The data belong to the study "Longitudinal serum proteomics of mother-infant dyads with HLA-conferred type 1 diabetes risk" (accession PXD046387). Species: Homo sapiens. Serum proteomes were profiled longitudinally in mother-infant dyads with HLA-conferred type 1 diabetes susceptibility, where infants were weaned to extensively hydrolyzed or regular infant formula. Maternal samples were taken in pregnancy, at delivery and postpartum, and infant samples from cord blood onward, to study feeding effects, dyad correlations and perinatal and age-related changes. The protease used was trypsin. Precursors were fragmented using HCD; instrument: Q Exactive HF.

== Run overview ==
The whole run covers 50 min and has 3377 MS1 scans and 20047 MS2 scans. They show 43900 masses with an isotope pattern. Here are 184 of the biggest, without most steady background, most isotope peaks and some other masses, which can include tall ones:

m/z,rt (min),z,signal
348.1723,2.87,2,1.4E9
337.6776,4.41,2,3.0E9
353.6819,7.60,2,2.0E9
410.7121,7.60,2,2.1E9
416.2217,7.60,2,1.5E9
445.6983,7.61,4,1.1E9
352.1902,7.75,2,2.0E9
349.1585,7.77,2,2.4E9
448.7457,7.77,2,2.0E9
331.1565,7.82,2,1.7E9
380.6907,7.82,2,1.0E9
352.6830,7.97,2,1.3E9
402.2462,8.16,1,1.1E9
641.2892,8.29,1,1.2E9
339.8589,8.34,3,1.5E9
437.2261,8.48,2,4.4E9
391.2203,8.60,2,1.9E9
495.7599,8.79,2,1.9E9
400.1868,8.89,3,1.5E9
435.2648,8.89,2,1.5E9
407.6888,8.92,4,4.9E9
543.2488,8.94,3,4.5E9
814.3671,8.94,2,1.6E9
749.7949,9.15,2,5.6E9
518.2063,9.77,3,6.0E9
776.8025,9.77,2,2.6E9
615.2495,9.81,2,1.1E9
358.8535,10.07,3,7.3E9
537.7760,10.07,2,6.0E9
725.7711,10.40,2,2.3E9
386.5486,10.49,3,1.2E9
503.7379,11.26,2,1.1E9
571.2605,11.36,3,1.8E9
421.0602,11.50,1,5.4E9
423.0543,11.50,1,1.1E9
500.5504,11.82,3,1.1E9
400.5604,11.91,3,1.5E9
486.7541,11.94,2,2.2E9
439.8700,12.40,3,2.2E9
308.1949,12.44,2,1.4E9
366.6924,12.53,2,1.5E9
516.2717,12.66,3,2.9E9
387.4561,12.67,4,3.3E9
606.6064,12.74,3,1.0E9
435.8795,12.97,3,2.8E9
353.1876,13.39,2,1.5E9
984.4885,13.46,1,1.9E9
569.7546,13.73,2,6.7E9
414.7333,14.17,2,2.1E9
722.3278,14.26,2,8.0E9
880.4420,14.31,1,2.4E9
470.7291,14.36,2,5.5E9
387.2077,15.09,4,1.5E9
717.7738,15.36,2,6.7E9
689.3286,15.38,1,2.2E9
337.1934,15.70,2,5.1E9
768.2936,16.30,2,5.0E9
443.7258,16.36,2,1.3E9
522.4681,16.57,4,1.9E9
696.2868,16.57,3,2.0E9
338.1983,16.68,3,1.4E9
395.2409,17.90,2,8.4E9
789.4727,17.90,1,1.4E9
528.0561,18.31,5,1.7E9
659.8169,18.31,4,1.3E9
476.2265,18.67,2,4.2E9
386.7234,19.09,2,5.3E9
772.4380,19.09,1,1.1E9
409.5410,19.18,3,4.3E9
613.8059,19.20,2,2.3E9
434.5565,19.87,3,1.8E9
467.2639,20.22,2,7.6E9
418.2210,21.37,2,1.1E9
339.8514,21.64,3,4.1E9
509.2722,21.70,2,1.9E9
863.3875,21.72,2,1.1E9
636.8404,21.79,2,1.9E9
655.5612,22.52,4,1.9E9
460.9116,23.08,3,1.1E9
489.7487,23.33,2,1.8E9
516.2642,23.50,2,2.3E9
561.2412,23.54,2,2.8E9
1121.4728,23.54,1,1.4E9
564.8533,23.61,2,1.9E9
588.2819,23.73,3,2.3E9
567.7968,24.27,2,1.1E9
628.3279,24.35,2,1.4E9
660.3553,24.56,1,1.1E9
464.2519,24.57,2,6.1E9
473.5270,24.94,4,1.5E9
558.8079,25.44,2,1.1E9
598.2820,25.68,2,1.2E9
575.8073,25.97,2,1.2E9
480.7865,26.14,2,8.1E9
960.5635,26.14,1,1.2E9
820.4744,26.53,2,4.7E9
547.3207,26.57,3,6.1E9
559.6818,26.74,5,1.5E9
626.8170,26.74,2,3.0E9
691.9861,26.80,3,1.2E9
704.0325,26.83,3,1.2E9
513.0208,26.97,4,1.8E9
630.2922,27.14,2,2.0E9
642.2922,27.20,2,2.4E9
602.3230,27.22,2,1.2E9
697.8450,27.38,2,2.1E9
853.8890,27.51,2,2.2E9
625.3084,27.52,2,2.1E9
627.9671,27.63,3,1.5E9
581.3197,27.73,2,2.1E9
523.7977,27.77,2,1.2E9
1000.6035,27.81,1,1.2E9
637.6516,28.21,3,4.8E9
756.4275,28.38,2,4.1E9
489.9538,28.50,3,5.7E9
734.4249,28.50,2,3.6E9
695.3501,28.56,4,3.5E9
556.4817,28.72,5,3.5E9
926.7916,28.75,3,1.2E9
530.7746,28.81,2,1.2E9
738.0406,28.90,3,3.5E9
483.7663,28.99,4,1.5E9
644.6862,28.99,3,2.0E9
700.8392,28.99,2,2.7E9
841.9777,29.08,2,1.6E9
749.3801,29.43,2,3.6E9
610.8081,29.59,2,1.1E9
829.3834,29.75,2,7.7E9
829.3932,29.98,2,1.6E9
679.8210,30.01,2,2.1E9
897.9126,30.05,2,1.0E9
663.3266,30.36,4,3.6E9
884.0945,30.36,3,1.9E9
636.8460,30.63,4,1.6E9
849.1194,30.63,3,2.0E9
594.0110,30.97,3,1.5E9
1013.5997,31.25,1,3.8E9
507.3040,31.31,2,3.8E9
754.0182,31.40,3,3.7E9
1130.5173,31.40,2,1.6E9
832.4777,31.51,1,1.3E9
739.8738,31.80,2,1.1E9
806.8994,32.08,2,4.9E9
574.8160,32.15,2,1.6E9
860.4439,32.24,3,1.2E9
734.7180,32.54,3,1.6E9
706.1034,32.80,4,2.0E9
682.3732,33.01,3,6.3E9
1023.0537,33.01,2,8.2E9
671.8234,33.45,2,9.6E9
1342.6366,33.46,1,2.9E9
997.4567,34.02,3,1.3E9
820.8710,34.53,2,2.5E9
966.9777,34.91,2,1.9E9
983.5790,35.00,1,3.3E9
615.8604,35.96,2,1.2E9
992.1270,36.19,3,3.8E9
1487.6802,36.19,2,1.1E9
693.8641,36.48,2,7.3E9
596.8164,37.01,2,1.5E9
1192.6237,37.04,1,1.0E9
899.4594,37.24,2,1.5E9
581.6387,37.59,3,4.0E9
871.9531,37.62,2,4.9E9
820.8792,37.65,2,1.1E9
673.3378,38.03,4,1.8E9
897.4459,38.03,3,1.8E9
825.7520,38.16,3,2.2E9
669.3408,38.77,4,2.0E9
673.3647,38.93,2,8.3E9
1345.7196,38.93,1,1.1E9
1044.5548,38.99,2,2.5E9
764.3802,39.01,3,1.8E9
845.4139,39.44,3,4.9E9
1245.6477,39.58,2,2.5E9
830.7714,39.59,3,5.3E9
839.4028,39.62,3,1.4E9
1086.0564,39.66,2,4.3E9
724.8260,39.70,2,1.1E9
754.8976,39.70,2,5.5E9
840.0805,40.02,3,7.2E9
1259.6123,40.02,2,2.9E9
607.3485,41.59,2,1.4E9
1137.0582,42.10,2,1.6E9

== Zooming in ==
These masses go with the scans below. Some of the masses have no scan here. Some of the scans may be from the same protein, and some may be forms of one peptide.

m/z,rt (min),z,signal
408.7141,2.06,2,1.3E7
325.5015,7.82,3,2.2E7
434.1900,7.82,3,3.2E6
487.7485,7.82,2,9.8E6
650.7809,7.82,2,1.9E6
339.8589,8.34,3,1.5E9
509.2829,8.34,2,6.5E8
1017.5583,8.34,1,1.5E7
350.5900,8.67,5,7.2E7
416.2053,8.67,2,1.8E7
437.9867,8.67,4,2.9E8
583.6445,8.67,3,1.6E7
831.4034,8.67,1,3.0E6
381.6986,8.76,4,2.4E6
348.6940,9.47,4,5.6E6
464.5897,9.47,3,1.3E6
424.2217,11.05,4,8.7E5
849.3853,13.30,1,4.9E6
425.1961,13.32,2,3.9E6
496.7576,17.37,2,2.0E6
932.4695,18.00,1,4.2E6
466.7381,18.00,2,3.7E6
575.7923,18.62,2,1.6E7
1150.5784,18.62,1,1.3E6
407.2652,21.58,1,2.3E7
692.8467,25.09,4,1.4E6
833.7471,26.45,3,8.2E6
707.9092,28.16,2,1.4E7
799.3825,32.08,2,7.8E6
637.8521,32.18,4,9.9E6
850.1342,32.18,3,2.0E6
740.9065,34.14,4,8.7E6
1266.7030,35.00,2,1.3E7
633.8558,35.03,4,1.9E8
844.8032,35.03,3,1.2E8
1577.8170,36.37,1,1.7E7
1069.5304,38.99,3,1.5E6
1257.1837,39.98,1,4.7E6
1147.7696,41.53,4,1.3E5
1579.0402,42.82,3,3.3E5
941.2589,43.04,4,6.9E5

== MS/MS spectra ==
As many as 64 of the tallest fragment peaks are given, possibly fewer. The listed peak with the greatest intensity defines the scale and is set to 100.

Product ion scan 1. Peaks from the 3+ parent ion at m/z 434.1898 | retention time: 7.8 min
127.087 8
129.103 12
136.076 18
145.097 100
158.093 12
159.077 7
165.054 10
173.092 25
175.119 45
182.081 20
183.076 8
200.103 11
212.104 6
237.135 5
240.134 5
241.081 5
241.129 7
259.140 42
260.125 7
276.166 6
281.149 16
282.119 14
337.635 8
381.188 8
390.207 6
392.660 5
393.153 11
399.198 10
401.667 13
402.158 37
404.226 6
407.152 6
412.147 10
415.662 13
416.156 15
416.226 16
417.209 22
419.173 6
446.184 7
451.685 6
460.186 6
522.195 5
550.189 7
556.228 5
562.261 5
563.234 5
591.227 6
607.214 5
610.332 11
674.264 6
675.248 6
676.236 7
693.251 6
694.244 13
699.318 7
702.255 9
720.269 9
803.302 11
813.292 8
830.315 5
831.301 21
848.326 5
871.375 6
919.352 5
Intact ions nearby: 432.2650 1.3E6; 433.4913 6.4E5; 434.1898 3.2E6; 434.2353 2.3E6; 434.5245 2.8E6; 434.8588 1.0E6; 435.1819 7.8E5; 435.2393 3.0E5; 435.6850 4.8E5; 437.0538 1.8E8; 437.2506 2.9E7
Peak labels:
- 182.081: y1 +Y
- 281.149: y2 +V
- 562.261: y5 +GSH
- 699.318: y6 +H
- 871.375: y8 +GD
- 173.092: b2 +TA
- 556.228: y10-NH3++
- 145.097: a2
- 282.119: HGS internal
- 381.188: GSHV internal
- 136.076: immonium Y
First choice: TAQEGDHGSHVY
Est. probability: 85%
Other possibilities: none found

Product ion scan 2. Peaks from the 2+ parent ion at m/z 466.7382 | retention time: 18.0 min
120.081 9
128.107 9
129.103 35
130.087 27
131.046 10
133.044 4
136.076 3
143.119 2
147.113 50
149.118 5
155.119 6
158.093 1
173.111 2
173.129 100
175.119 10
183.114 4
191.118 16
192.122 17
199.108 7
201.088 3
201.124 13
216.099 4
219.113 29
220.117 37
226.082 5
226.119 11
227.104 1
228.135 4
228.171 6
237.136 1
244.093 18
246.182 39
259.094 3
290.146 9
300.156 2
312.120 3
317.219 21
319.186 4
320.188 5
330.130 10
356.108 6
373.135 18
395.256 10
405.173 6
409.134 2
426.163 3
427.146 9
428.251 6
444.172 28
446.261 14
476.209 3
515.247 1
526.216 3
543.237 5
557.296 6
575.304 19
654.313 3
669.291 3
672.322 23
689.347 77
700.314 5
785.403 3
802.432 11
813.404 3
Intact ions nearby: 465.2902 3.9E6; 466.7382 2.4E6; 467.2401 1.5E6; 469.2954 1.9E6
Peak labels:
- 147.113: y1 +K
- 246.182: y2 +V
- 317.219: y3 +A
- 446.261: y4 +E
- 575.304: y5 +E
- 689.347: y6 +N
- 802.432: y7 +L
- 131.046: b1 +[Carbamyl]-S
- 129.103: y1-H2O
- 130.087: y1-NH3
- 228.171: y2-H2O
- 428.251: y4-H2O
- 557.296: y5-H2O
- 672.322: y6-NH3
- 785.403: y7-NH3
- 226.119: b2-H2O
- 669.291: b6-H2O
- 300.156: EAV internal
- 312.120: EEA-H2O internal
- 330.130: EEA internal
- 373.135: NEE internal
- 444.172: NEEA internal
First choice: [Carbamyl]-SLNEEAVK
Est. probability: 90%
Other possibilities: none found

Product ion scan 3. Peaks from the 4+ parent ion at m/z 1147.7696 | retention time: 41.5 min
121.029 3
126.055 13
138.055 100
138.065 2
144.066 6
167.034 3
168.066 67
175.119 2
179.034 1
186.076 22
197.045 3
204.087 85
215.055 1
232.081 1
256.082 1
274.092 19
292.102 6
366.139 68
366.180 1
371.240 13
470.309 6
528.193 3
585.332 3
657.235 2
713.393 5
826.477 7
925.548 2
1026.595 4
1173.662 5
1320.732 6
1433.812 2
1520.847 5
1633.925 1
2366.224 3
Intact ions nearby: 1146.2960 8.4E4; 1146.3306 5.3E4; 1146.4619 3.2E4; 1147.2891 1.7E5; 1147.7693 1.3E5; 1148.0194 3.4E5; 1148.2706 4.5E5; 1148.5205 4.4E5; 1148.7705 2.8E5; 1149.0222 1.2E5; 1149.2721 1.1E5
Peak labels: no assignments
First choice: no peptide assigned

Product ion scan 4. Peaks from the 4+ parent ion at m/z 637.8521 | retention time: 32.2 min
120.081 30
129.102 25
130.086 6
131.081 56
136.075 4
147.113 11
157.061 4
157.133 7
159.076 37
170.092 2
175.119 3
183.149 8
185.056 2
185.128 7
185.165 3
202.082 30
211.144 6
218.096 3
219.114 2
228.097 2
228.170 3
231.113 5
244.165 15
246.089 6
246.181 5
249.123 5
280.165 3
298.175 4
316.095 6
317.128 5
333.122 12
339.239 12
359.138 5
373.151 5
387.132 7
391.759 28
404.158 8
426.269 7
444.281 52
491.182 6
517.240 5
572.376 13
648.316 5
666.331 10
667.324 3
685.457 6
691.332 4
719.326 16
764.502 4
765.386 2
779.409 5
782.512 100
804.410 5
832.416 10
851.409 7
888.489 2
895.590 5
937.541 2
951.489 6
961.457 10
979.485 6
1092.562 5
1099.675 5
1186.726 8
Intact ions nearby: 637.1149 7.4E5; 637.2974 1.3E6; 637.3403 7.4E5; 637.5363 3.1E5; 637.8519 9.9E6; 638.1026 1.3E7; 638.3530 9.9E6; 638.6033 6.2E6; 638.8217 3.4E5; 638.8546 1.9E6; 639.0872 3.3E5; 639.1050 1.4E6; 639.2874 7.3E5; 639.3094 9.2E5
Peak labels:
- 147.113: y1 +K
- 246.181: y2 +V
- 444.281: y4 +PT
- 572.376: y5 +K
- 685.457: y6 +L
- 782.512: y7 +P
- 391.759: y7++
- 895.590: y8 +I
- 1099.675: y10 +GF
- 1186.726: y11 +S
- 937.541: y17++
- 159.076: b2 +SA
- 129.102: y1-H2O
- 130.086: y1-NH3
- 228.170: y2-H2O
- 426.269: y4-H2O
- 764.502: y7-H2O
- 228.097: b3-H2O
- 131.081: a2
- 157.133: AI-CO internal
- 183.149: IP-CO internal
- 185.128: AI internal
- 202.082: SN internal
- 211.144: IP internal
- 218.096: NM-CO internal
- 246.089: NM internal
- 280.165: PTV-H2O internal
- 298.175: PTV internal
- 317.128: NMA internal
- 333.122: SNM internal
- 339.239: PLK internal
- 404.158: ASNM internal
- 120.081: immonium F
First choice: SASNMAIVDVKM[Oxidation]VSGFIPLKPTVK
Est. probability: 85%
Other possibilities: none found

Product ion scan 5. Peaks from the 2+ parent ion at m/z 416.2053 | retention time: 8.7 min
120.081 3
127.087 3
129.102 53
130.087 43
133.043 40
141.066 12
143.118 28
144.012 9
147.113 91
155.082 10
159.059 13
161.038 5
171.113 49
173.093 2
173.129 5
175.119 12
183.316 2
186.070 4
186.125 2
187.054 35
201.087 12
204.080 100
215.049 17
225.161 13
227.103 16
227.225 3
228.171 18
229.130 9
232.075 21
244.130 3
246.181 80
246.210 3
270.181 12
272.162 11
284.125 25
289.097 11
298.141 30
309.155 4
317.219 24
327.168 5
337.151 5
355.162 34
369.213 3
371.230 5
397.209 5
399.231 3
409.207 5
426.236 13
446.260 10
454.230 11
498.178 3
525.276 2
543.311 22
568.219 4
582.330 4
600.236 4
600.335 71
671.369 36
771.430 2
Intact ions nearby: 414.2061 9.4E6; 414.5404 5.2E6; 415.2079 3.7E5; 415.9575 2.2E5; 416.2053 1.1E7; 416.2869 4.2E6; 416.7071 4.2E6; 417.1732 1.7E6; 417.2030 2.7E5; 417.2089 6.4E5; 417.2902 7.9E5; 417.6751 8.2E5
Peak labels:
- 147.113: y1 +K
- 246.181: y2 +V
- 317.219: y3 +A
- 446.260: y4 +E
- 543.311: y5 +P
- 272.162: y5++
- 600.335: y6 +G
- 671.369: y7 +A
- 232.075: b2 +C[Carbamidomethyl]A
- 289.097: b3 +G
- 129.102: y1-H2O
- 130.087: y1-NH3
- 228.171: y2-H2O
- 582.330: y6-H2O
- 568.219: b6-H2O
- 133.043: a1
- 204.080: a2
- 127.087: GP-CO internal
- 143.118: AV-CO internal
- 155.082: GP internal
- 171.113: AV internal
- 173.093: EA-CO internal
- 201.087: EA internal
- 227.103: PE internal
- 284.125: GPE internal
- 298.141: PEA internal
- 355.162: AGPE internal
- 397.209: PEAV internal
First choice: C[Carbamidomethyl]AGPEAVK
Est. probability: 99%
Other possibilities: none found

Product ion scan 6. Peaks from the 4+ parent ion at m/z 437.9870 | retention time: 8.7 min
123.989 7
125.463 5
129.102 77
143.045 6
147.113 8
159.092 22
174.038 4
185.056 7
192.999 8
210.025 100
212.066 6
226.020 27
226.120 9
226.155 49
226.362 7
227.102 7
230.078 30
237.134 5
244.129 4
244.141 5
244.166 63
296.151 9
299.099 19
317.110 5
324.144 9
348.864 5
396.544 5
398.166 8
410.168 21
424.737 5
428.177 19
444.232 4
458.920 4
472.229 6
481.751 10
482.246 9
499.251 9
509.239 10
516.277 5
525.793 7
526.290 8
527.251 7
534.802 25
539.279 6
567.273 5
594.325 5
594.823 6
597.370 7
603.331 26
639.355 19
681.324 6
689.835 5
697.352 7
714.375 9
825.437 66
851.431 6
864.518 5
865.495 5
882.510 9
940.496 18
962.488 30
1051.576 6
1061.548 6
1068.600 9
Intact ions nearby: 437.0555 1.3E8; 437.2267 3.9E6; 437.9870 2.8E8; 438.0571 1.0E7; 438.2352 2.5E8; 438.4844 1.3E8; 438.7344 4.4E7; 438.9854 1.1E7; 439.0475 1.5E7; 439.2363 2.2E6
Peak labels:
- 147.113: y1 +K
- 244.166: y2 +P
- 597.370: y5 +PQK
- 882.510: y7 +ER
- 1068.600: y8 +W
- 534.802: y8++
- 603.331: y9++ +H
- 244.129: b2 +KD
- 681.324: b6
- 129.102: y1-H2O
- 226.155: y2-H2O
- 865.495: y7-NH3
- 1051.576: y8-NH3
- 525.793: y8-H2O++
- 526.290: y8-NH3++
- 594.325: y9-H2O++
- 594.823: y9-NH3++
- 226.120: b2-H2O
- 227.102: b2-NH3
- 428.177: b4-NH3
- 527.251: b5-NH3
- 299.099: DNS-H2O internal
- 317.110: DNS internal
- 472.229: WER internal
- 159.092: immonium W
First choice: KDNSVHWERPQKPK
Est. probability: 99%
Other possibilities: none found

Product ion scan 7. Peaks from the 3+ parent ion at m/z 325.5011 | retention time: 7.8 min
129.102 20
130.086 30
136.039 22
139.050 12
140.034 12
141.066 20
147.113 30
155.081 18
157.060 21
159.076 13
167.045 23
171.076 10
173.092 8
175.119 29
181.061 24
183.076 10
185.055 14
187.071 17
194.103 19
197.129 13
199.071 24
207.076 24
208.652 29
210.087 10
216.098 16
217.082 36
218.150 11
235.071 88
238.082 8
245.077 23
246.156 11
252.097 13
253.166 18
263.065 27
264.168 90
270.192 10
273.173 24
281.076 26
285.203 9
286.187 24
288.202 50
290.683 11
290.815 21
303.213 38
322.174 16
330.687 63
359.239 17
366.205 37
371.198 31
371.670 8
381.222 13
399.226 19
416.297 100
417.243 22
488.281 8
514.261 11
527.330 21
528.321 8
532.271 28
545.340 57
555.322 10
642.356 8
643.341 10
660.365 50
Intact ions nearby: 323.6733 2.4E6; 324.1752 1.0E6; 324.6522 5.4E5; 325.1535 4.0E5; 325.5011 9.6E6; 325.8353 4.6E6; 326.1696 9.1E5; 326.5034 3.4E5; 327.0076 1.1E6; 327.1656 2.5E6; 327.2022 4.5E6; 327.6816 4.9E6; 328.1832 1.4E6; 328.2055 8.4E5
Peak labels:
- 147.113: y1 +K
- 303.213: y2 +R
- 416.297: y3 +L
- 208.652: y3++
- 545.340: y4 +E
- 273.173: y4++
- 660.365: y5 +D
- 330.687: y5++
- 366.205: y6++ +A
- 129.102: y1-H2O
- 130.086: y1-NH3
- 285.203: y2-H2O
- 286.187: y2-NH3
- 527.330: y4-H2O
- 264.168: y4-H2O++
- 642.356: y5-H2O
- 643.341: y5-NH3
- 322.174: y5-NH3++
- 216.098: a2
- 159.076: AD-CO internal
- 187.071: AD internal
- 217.082: DE-CO internal
- 245.077: DE internal
- 270.192: LR internal
- 514.261: DELR internal
First choice: NEADELRK
Est. probability: 99%
Other possibilities: none found

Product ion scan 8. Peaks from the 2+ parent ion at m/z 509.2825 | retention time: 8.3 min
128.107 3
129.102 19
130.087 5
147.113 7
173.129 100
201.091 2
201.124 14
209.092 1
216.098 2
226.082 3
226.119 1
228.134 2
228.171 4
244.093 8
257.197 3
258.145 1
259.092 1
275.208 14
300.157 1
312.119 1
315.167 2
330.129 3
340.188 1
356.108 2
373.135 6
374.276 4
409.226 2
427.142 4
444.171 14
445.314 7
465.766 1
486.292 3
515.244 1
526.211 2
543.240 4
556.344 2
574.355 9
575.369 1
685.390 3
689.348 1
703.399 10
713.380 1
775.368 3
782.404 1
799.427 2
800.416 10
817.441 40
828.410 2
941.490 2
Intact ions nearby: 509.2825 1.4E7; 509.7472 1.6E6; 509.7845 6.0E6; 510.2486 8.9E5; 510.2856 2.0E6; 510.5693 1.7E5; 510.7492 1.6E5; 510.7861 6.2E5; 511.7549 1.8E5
Peak labels:
- 147.113: y1 +K
- 275.208: y2 +K
- 374.276: y3 +V
- 445.314: y4 +A
- 574.355: y5 +E
- 703.399: y6 +E
- 817.441: y7 +N
- 409.226: y7++
- 465.766: y8++ +L
- 201.124: b2 +SL
- 315.167: b3 +N
- 129.102: y1-H2O
- 130.087: y1-NH3
- 257.197: y2-H2O
- 556.344: y5-H2O
- 685.390: y6-H2O
- 799.427: y7-H2O
- 800.416: y7-NH3
- 173.129: a2
- 216.098: NE-CO internal
- 226.082: NE-H2O internal
- 228.134: LN internal
- 228.171: VK internal
- 244.093: NE internal
- 259.092: EE internal
- 300.157: EAV internal
- 312.119: EEA-H2O internal
- 330.129: EEA internal
- 373.135: NEE internal
- 444.171: NEEA internal
First choice: SLNEEAVKK
Est. probability: 99%
Other possibilities: none found

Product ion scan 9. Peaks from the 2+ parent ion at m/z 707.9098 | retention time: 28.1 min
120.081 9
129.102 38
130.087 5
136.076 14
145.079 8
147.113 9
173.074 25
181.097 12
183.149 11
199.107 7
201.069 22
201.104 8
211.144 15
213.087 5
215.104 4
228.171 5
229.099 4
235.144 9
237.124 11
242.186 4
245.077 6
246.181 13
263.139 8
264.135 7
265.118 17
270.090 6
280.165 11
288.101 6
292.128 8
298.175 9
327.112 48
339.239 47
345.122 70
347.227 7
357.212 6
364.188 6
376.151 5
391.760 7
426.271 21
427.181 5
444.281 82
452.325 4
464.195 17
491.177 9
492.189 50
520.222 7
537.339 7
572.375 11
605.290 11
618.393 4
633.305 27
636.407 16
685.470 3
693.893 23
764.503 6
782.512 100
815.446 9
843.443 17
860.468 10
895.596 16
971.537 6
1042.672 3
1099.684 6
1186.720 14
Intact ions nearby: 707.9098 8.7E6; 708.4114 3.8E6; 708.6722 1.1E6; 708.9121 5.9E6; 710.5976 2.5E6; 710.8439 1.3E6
Peak labels: no assignments
First choice: no peptide assigned

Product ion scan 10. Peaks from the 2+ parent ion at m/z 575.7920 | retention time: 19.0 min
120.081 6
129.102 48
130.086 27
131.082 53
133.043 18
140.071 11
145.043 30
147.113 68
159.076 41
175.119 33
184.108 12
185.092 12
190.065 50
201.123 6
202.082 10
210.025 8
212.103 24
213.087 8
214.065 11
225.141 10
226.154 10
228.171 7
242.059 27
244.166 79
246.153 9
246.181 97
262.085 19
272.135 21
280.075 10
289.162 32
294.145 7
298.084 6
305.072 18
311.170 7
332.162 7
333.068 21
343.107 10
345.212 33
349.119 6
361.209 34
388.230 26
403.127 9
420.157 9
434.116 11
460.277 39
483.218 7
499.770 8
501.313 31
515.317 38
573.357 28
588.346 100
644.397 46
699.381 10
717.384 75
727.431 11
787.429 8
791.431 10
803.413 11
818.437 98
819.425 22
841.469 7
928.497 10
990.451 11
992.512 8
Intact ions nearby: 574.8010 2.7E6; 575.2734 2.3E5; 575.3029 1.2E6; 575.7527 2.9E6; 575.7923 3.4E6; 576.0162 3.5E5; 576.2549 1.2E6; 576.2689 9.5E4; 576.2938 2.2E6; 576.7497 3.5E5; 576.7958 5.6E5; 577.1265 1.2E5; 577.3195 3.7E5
Against scan 4, the neutral mass is about 1397.81 Da lighter. Recurring here: scan 4's b2, y1 and y2.
Peak labels:
- 147.113: y1 +K
- 246.181: y2 +V
- 361.209: y3 +D
- 460.277: y4 +V
- 573.357: y5 +I
- 644.397: y6 +A
- 791.431: y7 +M[Oxidation]
- 992.512: y9 +SN
- 159.076: b2 +SA
- 129.102: y1-H2O
- 130.086: y1-NH3
- 228.171: y2-H2O
- 727.431: y7-CH4SO
- 131.082: a2
- 332.162: M[Oxidation]AI internal
- 349.119: SNM[Oxidation] internal
- 420.157: ASNM[Oxidation] internal
First choice: SASNM[Oxidation]AIVDVK
Est. probability: 99%
Other possibilities: none found

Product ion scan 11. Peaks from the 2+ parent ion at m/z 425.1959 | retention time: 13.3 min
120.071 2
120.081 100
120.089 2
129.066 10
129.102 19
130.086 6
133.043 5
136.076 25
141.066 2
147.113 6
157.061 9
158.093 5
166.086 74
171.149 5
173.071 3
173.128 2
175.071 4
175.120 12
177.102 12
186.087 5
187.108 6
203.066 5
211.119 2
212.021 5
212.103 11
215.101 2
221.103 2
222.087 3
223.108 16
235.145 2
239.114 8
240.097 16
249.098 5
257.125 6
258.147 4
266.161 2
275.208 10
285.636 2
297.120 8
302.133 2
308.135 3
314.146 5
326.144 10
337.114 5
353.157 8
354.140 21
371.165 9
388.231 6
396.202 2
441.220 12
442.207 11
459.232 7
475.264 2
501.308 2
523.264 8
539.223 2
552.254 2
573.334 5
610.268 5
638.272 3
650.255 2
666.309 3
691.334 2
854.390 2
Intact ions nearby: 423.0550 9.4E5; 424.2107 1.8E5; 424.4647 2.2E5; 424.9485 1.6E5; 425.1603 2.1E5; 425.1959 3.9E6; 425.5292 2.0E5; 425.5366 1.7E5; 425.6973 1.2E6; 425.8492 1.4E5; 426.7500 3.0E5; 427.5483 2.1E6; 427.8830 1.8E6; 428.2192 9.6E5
Peak labels:
- 166.086: y1 +F
- 223.108: y2 +G
- 257.125: b2 +QQ
- 371.165: b3 +N
- 442.207: b4 +A
- 239.114: b2-H2O
- 240.097: b2-NH3
- 353.157: b3-H2O
- 354.140: b3-NH3
- 552.254: b5-H2O
- 158.093: NA-CO internal
- 186.087: NA internal
- 314.146: QNA internal
- 120.081: immonium F
First choice: QQNAQGGF
Est. probability: 98%
Other possibilities: none found

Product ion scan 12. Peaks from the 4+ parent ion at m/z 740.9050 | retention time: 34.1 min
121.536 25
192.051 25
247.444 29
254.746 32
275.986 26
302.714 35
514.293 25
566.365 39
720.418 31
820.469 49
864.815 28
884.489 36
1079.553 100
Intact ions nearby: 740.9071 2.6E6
Peak labels: no assignments
First choice: not identified

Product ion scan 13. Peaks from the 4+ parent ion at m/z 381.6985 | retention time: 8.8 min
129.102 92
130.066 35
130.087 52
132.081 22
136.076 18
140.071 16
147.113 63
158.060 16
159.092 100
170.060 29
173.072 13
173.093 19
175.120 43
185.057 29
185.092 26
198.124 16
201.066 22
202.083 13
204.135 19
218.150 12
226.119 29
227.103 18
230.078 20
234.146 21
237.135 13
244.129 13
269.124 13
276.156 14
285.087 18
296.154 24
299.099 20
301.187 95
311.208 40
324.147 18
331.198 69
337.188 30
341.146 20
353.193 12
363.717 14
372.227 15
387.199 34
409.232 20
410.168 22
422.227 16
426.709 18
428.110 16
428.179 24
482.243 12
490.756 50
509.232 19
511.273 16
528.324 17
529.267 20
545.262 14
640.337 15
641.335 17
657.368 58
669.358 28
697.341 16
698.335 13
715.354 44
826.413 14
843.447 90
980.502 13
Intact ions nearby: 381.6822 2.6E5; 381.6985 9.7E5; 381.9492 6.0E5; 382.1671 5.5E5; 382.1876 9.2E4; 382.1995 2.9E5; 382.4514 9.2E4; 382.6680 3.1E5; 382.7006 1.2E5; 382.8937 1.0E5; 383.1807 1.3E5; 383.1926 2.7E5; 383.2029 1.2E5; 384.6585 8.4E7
Against scan 6, the neutral mass is about 225.15 Da lighter. The peaks in common include scan 6's b2 and y1. Shifted by that mass, divided by the ion's charge: scan 6's y5 to 372.227 (y3 here), y7 to 657.368 (y5 here), y8 to 843.447 (y6 here), y8++ to 422.227 (y6++ here), y9++ to 490.756 (y7++ here).
Peak labels:
- 147.113: y1 +K
- 372.227: y3 +PQ
- 528.324: y4 +R
- 657.368: y5 +E
- 843.447: y6 +W
- 422.227: y6++
- 980.502: y7 +H
- 490.756: y7++
- 698.335: y11++
- 244.129: b2 +KD
- 129.102: y1-H2O
- 130.087: y1-NH3
- 640.337: y5-NH3
- 826.413: y6-NH3
- 482.243: y7-NH3++
- 226.119: b2-H2O
- 227.103: b2-NH3
- 341.146: b3-NH3
- 428.179: b4-NH3
- 159.092: immonium W
First choice: KDNSVHWERPQK
Est. probability: 99%
Other possibilities: none found

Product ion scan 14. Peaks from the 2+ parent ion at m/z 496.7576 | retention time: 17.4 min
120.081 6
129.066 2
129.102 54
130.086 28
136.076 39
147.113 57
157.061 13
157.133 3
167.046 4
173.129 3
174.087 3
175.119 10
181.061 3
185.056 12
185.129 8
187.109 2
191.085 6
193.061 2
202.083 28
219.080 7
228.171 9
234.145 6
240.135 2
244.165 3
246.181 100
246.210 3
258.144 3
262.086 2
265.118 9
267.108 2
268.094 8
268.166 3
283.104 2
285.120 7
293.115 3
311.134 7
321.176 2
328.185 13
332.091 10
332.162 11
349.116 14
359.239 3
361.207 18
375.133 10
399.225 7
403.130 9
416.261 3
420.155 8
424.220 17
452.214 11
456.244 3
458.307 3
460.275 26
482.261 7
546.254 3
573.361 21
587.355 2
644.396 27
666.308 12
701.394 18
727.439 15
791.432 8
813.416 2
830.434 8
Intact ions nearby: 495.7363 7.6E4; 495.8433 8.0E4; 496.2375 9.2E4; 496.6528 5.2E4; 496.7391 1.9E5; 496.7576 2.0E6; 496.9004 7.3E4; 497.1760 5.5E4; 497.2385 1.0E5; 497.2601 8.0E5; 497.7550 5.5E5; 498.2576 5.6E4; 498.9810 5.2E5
Against scan 10, this peptide measures about 158.07 Da lighter. The peaks in common include scan 10's y1, y2, y3, y4, y5, y6 and y7.
Peak labels:
- 147.113: y1 +K
- 246.181: y2 +V
- 361.207: y3 +D
- 460.275: y4 +V
- 573.361: y5 +I
- 644.396: y6 +A
- 791.432: y7 +M[Oxidation]
- 202.083: b2 +SN
- 349.116: b3 +M[Oxidation]
- 420.155: b4 +A
- 129.102: y1-H2O
- 130.086: y1-NH3
- 228.171: y2-H2O
- 727.439: y7-CH4SO
- 185.056: b2-NH3
- 285.120: b3-CH4SO
- 332.091: b3-NH3
- 403.130: b4-NH3
- 174.087: a2
- 157.133: AI-CO internal
- 185.129: AI internal
- 191.085: M[Oxidation]A-CO internal
- 219.080: M[Oxidation]A internal
- 262.086: NM[Oxidation] internal
- 328.185: IVD internal
- 332.162: M[Oxidation]AI internal
- 399.225: AIVD internal
First choice: SNM[Oxidation]AIVDVK
Est. probability: 99%
Other possibilities: none found

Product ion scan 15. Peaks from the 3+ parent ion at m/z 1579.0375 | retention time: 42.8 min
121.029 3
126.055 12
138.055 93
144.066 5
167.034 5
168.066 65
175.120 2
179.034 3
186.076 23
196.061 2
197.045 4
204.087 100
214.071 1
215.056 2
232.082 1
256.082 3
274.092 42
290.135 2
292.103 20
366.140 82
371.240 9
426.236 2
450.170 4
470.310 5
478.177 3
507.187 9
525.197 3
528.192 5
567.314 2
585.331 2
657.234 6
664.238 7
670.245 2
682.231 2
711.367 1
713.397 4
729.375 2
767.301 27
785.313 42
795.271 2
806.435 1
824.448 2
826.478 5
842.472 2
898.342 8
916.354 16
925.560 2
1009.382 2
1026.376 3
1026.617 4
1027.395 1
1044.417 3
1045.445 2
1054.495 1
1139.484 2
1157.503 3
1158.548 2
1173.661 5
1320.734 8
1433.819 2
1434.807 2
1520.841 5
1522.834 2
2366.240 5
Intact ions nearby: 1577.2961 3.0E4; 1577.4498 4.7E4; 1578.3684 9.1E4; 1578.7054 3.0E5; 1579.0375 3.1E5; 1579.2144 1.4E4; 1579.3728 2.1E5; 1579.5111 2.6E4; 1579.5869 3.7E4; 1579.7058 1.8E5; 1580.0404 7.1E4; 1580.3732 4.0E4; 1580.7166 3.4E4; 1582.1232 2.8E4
Peak labels: no assignments
First choice: not identified

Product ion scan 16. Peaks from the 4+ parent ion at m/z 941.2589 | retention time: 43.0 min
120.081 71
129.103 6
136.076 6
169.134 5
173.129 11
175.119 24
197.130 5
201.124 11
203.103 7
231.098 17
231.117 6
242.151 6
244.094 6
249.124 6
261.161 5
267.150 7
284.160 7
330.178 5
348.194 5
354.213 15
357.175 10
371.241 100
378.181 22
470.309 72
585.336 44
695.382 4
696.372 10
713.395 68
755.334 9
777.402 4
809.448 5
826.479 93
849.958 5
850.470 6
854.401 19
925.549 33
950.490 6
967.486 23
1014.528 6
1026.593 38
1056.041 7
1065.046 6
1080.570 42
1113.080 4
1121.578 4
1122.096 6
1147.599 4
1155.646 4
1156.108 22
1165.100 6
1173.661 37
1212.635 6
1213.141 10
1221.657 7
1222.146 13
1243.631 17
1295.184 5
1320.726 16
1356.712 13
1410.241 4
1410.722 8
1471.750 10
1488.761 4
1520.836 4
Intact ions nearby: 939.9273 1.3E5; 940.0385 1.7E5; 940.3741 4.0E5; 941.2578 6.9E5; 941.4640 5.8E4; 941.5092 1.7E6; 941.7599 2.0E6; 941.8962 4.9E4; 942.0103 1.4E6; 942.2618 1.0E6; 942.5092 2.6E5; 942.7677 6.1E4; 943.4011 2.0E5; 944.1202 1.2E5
Peak labels:
- 175.119: y1 +R
- 371.241: y3 +PV
- 470.309: y4 +V
- 585.336: y5 +D
- 713.395: y6 +Q
- 826.479: y7 +L
- 925.549: y8 +V
- 1026.593: y9 +T
- 1173.661: y10 +F
- 1320.726: y11 +F
- 1520.836: y13 +SL
- 231.098: b2 +TE
- 755.334: b7
- 854.401: b8 +V
- 967.486: b9 +L
- 1080.570: b10 +I
- 1243.631: b11 +Y
- 1356.712: b12 +L
- 1471.750: b13 +D
- 849.958: b15++ +KV
- 950.490: b17++ +SN
- 1014.528: b18++ +Q
- 1065.046: b19++ +T
- 1165.100: b21++ +LS
- 1221.657: b22++ +L
- 1295.184: b23++ +F
- 354.213: y3-NH3
- 695.382: y6-H2O
- 696.372: y6-NH3
- 348.194: y6-H2O++
- 809.448: y7-NH3
- 1155.646: y10-H2O
- 1056.041: b19-H2O++
- 1113.080: b20-NH3++
- 1156.108: b21-H2O++
- 1212.635: b22-H2O++
- 1213.141: b22-NH3++
- 1410.241: b25-H2O++
- 1410.722: b25-NH3++
- 203.103: a2
- 169.134: VP-CO internal
- 173.129: LS-CO internal
- 197.130: VP internal
- 201.124: LS internal
- 242.151: LQ internal
- 244.094: QD internal
- 249.124: FT internal
- 261.161: LF internal
- 357.175: LQD internal
- 120.081: immonium F
- 136.076: immonium Y
First choice: TEVSSNHVLIYLDKVSNQTLSLFFTVLQDVPVR
Est. probability: 99%
Other possibilities: none found

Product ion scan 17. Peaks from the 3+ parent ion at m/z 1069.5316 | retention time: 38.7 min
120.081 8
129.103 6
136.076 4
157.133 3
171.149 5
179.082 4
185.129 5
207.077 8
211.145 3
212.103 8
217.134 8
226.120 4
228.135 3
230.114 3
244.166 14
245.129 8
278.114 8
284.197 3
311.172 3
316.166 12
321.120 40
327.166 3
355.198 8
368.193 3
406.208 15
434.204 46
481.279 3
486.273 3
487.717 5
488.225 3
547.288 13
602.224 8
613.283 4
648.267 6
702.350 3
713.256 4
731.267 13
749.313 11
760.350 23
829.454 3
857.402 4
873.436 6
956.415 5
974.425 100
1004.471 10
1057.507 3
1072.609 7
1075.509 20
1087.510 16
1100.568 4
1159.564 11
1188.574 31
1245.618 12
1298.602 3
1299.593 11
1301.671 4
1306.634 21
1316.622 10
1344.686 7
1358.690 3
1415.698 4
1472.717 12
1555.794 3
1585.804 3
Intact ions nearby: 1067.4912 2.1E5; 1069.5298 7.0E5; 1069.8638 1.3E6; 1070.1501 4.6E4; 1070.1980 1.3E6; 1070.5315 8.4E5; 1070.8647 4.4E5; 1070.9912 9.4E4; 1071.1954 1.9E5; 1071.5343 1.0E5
Peak labels:
- 244.166: y2 +PK
- 648.267: y5 +C[Carbamidomethyl]DE
- 749.313: y6 +T
- 974.425: y8 +PQ
- 487.717: y8++
- 1087.510: y9 +L
- 1316.622: y11 +QT
- 1415.698: y12 +V
- 1472.717: y13 +G
- 1585.804: y14 +L
- 207.077: b1 +[Carbamyl]-Y
- 321.120: b2 +N
- 434.204: b3 +I
- 547.288: b4 +L
- 1159.564: b9
- 1306.634: b10 +F
- 702.350: b11++ +P
- 129.103: y1-H2O
- 355.198: y3-H2O
- 956.415: y8-H2O
- 1298.602: y11-H2O
- 1299.593: y11-NH3
- 179.082: a1
- 406.208: a3
- 157.133: AL-CO internal
- 185.129: AL internal
- 211.145: LP internal
- 212.103: QT-H2O internal
- 217.134: FP-CO internal
- 226.120: PQ internal
- 228.135: NI internal
- 230.114: QT internal
- 245.129: FP internal
- 316.166: PFA internal
- 327.166: PQT internal
- 486.273: PFALG internal
- 602.224: PQTC[Carbamidomethyl]D internal
- 613.283: PEKEE internal
- 731.267: PQTC[Carbamidomethyl]DE internal
- 760.350: PEKEEF internal
- 120.081: immonium F
- 136.076: immonium Y
First choice: [Carbamyl]-YNILPEKEEFPFALGVQTLPQTC[Carbamidomethyl]DEPK
Est. probability: 90%
Other possibilities: none found

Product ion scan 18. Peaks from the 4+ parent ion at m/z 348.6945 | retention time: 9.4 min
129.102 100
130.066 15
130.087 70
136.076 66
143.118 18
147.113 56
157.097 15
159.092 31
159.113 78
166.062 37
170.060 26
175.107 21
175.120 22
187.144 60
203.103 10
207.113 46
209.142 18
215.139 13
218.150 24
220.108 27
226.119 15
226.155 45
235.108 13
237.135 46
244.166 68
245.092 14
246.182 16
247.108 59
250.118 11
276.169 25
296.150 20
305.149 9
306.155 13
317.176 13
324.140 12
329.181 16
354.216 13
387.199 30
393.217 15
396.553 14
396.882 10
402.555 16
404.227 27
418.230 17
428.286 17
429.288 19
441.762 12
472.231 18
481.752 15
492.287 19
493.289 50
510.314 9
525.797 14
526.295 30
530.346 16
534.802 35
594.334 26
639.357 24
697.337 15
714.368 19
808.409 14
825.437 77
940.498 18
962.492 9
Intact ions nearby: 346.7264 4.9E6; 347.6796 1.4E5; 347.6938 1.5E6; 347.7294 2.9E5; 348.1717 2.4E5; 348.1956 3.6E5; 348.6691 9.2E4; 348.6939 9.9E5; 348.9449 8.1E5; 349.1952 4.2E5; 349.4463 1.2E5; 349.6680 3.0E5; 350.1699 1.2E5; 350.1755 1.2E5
Compared with scan 6, the neutral mass is about 357.17 Da lighter. Recurring here: that scan's y1, y2 and y8++.
Peak labels:
- 147.113: y1 +K
- 244.166: y2 +P
- 441.762: y7++
- 534.802: y8++ +W
- 402.555: y9+++ +H
- 129.102: y1-H2O
- 130.087: y1-NH3
- 226.155: y2-H2O
- 525.797: y8-H2O++
- 306.155: b3-H2O
- 159.113: a2
- 354.216: PQK internal
- 472.231: WER internal
- 510.314: RPQK internal
- 159.092: immonium W
First choice: SVHWERPQKPK
Est. probability: 99%
Other possibilities: none found

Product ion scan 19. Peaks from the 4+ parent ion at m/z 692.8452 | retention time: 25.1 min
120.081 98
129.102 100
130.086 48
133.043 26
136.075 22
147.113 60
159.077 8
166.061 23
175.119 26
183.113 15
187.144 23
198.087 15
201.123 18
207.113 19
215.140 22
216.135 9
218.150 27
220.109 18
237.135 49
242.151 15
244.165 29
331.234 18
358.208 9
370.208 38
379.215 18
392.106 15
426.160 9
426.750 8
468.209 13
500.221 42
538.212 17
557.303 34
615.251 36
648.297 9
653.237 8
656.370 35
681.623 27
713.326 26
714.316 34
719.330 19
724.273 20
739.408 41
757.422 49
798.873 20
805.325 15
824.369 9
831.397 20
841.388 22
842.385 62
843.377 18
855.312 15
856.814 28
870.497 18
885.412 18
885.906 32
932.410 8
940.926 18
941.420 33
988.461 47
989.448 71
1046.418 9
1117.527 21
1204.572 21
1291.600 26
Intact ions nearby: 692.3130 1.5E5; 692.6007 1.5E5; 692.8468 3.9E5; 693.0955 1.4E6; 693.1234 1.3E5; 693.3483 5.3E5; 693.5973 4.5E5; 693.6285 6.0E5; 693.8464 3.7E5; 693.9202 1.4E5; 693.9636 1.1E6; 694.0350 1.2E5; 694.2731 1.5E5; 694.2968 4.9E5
Peak labels:
- 175.119: y1 +R
- 500.221: y4 +NNN[Ammonia-loss]
- 615.251: y5 +D
- 714.316: y6 +V
- 842.385: y7 +Q
- 989.448: y8 +F
- 1117.527: y9 +K
- 1204.572: y10 +S
- 1291.600: y11 +S
- 798.873: y14++ +GTF
- 885.906: y16++ +SS
- 159.077: b2 +TG
- 358.208: b4 +KA
- 557.303: b6 +AQ
- 656.370: b7 +V
- 757.422: b8 +T
- 379.215: b8++
- 870.497: b9 +I
- 824.369: y7-H2O
- 940.926: y17-H2O++
- 941.420: y17-NH3++
- 739.408: b8-H2O
- 370.208: b8-H2O++
- 426.750: b9-H2O++
- 183.113: VT-H2O internal
- 187.144: TI-CO internal
- 201.123: VT internal
- 215.140: TI internal
- 216.135: SK internal
- 242.151: IQ internal
- 120.081: immonium F
First choice: TGKAAQVTIQSSGTFSSKFQVDNNN[Ammonia-loss]R
Est. probability: 25%
Other possibilities: TGKAAQVTIQSSGTFSSKFQVDN[Ammonia-loss]NNR, probability 25%; TGKAAQVTIQSSGTFSSKFQVDNN[Ammonia-loss]NR, probability 25%

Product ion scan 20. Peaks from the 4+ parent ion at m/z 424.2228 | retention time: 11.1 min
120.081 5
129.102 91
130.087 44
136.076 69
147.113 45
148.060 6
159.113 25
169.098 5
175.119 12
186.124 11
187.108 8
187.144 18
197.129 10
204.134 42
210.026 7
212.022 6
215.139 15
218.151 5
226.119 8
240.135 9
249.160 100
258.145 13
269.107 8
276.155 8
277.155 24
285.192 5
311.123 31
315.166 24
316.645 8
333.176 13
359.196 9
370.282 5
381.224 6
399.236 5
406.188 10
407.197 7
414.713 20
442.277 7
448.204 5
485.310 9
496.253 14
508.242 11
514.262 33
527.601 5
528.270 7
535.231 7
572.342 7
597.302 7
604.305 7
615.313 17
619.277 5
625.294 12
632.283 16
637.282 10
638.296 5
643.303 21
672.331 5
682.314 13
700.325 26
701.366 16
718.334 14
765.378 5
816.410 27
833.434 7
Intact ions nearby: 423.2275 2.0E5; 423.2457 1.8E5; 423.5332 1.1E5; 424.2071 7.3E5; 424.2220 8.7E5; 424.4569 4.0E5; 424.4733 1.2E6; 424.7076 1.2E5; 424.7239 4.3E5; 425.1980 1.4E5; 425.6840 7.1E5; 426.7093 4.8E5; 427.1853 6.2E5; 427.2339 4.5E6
Peak labels:
- 147.113: y1 +K
- 276.155: y2 +E
- 333.176: y3 +G
- 315.166: b3 +SNL
- 129.102: y1-H2O
- 130.087: y1-NH3
- 258.145: y2-H2O
- 672.331: b11-NH3++
- 765.378: b13-NH3++
First choice: SNLVC[Carbamidomethyl]HRRIHSGEK at M+1
Est. probability: 30%
Other possibilities: none found

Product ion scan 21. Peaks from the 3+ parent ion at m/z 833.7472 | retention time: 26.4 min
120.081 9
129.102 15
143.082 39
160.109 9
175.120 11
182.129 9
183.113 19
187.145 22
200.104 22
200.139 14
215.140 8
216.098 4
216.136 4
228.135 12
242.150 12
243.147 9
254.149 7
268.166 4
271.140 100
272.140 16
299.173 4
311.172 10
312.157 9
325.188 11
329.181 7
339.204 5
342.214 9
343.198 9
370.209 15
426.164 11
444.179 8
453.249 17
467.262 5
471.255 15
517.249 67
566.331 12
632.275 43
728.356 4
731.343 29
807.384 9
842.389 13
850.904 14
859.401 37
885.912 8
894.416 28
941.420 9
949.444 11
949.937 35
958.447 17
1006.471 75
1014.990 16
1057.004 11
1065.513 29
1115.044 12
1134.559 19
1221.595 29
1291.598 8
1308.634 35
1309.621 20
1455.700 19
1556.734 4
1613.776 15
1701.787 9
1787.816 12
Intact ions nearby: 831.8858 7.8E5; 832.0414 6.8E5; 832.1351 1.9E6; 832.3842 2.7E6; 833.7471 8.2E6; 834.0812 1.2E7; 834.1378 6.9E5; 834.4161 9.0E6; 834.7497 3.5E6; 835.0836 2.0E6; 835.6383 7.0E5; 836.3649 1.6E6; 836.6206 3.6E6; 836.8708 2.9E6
Peak labels:
- 175.120: y1 +R
- 517.249: y4 +NNN
- 632.275: y5 +D
- 731.343: y6 +V
- 859.401: y7 +Q
- 1006.471: y8 +F
- 1134.559: y9 +K
- 1221.595: y10 +S
- 1308.634: y11 +S
- 1455.700: y12 +F
- 728.356: y12++
- 1556.734: y13 +T
- 1613.776: y14 +G
- 807.384: y14++
- 850.904: y15++ +S
- 1787.816: y16 +S
- 894.416: y16++
- 958.447: y17++ +Q
- 1014.990: y18++ +I
- 1065.513: y19++ +T
- 1115.044: y20++ +V
- 143.082: b2 +AA
- 271.140: b3 +Q
- 370.209: b4 +V
- 471.255: b5 +T
- 1291.598: y11-NH3
- 885.912: y16-NH3++
- 949.444: y17-H2O++
- 949.937: y17-NH3++
- 1057.004: y19-NH3++
- 453.249: b5-H2O
- 566.331: b6-H2O
- 243.147: a3
- 342.214: a4
- 187.145: TI-CO internal
- 200.104: AQ internal
- 200.139: QV-CO internal
- 215.140: TI internal
- 216.098: QS internal
- 216.136: SK internal
- 228.135: QV internal
- 242.150: IQ internal
- 299.173: AQV internal
- 311.172: QVT-H2O internal
- 325.188: TIQ-H2O internal
- 329.181: QVT internal
- 343.198: TIQ internal
- 120.081: immonium F
First choice: AAQVTIQSSGTFSSKFQVDNNNR
Est. probability: 99%
Other possibilities: none found

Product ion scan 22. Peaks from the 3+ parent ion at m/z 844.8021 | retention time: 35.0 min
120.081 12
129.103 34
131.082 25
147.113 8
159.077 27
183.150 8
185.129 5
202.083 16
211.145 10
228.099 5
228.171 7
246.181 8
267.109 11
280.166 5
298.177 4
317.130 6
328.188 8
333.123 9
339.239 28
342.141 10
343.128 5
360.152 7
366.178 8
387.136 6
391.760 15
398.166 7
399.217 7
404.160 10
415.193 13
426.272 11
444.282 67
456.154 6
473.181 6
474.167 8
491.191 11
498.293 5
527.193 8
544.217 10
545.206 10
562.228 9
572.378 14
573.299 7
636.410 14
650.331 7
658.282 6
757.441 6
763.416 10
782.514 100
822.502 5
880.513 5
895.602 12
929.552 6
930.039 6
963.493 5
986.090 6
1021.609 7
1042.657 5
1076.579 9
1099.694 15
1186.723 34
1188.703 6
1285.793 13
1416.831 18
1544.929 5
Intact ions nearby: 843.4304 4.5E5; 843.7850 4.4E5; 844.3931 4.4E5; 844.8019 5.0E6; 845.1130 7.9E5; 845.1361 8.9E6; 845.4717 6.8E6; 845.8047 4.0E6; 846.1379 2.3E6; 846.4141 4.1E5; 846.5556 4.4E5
Relative to scan 4, the neutral mass is about 15.99 Da lighter. Recurring here: that scan's y2, y4, y5, y7, y7++, y8, y10 and y11. Moved by the same mass, divided by the ion's charge: that scan's y17++ to 929.552.
Peak labels:
- 147.113: y1 +K
- 246.181: y2 +V
- 444.282: y4 +PT
- 572.378: y5 +K
- 782.514: y7 +PL
- 391.760: y7++
- 895.602: y8 +I
- 1042.657: y9 +F
- 1099.694: y10 +G
- 1186.723: y11 +S
- 1285.793: y12 +V
- 1416.831: y13 +M
- 1544.929: y14 +K
- 822.502: y15++ +V
- 929.552: y17++ +VD
- 986.090: y18++ +I
- 1021.609: y19++ +A
- 159.077: b2 +SA
- 360.152: b4 +SN
- 491.191: b5 +M
- 562.228: b6 +A
- 129.103: y1-H2O
- 228.171: y2-H2O
- 426.272: y4-H2O
- 228.099: b3-H2O
- 342.141: b4-H2O
- 343.128: b4-NH3
- 473.181: b5-H2O
- 474.167: b5-NH3
- 544.217: b6-H2O
- 545.206: b6-NH3
- 658.282: b7-NH3
- 131.082: a2
- 183.150: IP-CO internal
- 185.129: AI internal
- 202.083: SN internal
- 211.145: IP internal
- 280.166: PTV-H2O internal
- 298.177: PTV internal
- 317.130: NMA internal
- 328.188: IVD internal
- 333.123: SNM internal
- 339.239: PLK internal
- 404.160: ASNM internal
- 636.410: PLKPTV internal
- 120.081: immonium F
First choice: SASNMAIVDVKMVSGFIPLKPTVK
Est. probability: 99%
Other possibilities: none found

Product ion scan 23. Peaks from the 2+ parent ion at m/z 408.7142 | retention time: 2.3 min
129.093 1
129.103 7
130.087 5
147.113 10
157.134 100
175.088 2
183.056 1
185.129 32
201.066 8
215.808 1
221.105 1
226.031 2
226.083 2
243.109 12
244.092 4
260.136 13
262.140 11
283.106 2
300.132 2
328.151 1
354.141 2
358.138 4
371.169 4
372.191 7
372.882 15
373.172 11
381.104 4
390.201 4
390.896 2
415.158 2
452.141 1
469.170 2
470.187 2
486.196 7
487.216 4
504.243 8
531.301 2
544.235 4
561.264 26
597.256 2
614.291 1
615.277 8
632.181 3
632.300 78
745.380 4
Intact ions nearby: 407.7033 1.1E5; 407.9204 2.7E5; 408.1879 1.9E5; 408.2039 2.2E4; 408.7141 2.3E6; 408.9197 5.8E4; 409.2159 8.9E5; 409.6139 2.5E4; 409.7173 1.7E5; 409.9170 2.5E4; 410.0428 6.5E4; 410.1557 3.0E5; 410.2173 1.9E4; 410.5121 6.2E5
Peak labels:
- 147.113: y1 +K
- 262.140: y2 +D
- 390.201: y3 +Q
- 504.243: y4 +N
- 561.264: y5 +G
- 632.300: y6 +A
- 745.380: y7 +L
- 185.129: b2 +AL
- 129.103: y1-H2O
- 130.087: y1-NH3
- 372.191: y3-H2O
- 373.172: y3-NH3
- 487.216: y4-NH3
- 544.235: y5-NH3
- 614.291: y6-H2O
- 615.277: y6-NH3
- 157.134: a2
- 243.109: NQ internal
- 244.092: QD internal
- 300.132: GNQ internal
- 358.138: NQD internal
- 371.169: AGNQ internal
- 415.158: GNQD internal
First choice: ALAGNQDK
Est. probability: 99%
Other possibilities: none found

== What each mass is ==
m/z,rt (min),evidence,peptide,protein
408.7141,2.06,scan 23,ALAGNQDK,A2M
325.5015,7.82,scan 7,NEADELRK,APOL1
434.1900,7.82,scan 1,TAQEGDHGSHVY,A2M
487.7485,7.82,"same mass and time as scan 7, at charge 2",NEADELRK,APOL1
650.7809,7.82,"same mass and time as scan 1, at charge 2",TAQEGDHGSHVY,A2M
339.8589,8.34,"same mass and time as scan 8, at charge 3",SLNEEAVKK,A2M
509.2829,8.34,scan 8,SLNEEAVKK,A2M
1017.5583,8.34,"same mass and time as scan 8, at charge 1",SLNEEAVKK,A2M
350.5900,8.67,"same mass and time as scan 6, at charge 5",KDNSVHWERPQKPK,A2M
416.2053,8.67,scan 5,C[Carbamidomethyl]AGPEAVK,LRG1
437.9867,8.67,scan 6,KDNSVHWERPQKPK,A2M
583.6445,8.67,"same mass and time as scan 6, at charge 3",KDNSVHWERPQKPK,A2M
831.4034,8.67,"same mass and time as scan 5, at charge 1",C[Carbamidomethyl]AGPEAVK,LRG1
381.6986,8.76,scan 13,KDNSVHWERPQK,A2M
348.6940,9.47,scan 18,SVHWERPQKPK,A2M
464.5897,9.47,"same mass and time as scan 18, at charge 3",SVHWERPQKPK,A2M
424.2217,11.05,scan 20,SNLVC[Carbamidomethyl]HRRIHSGEK at M+1 (only a guess),-
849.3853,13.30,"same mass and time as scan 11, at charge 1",QQNAQGGF,A2M (or a close relative)
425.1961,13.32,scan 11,QQNAQGGF,A2M (or a close relative)
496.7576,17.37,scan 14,SNM[Oxidation]AIVDVK,A2M
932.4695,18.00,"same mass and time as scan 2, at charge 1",[Carbamyl]-SLNEEAVK,A2M
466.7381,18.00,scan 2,[Carbamyl]-SLNEEAVK,A2M
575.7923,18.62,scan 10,SASNM[Oxidation]AIVDVK,A2M
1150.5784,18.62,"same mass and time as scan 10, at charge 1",SASNM[Oxidation]AIVDVK,A2M
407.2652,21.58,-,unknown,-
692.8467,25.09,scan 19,TGKAAQVTIQSSGTFSSKFQVDNNN[Ammonia-loss]R (only a guess),"A2M, if the peptide is right"
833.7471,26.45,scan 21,AAQVTIQSSGTFSSKFQVDNNNR,A2M
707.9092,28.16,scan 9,unknown,-
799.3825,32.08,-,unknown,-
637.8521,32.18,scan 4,SASNMAIVDVKM[Oxidation]VSGFIPLKPTVK,A2M
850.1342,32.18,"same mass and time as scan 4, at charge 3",SASNMAIVDVKM[Oxidation]VSGFIPLKPTVK,A2M
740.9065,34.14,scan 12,unknown,-
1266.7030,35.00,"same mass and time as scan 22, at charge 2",SASNMAIVDVKMVSGFIPLKPTVK,A2M
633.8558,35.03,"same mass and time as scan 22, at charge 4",SASNMAIVDVKMVSGFIPLKPTVK,A2M
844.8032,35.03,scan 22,SASNMAIVDVKMVSGFIPLKPTVK,A2M
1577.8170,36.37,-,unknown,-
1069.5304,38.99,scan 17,[Carbamyl]-YNILPEKEEFPFALGVQTLPQTC[Carbamidomethyl]DEPK,A2M
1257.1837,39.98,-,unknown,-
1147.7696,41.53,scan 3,unknown,-
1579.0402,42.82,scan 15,unknown,-
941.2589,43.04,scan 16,TEVSSNHVLIYLDKVSNQTLSLFFTVLQDVPVR,A2M

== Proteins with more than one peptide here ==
- Scans 1, 2, 4, 6, 8, 10, 11, 13, 14, 16, 17, 18, 21, 22 and 23: 14 peptides of Alpha-2-macroglobulin (A2M, P01023). These scans cover residues 1134-1145, 1155-1162, 1169-1190, 1241-1248, 1275-1297, 1330-1356, 1374-1397 and 1408-1440 of its 1474 residues. 1 of the peptides could also come from a close relative. Scan 19 may belong here too.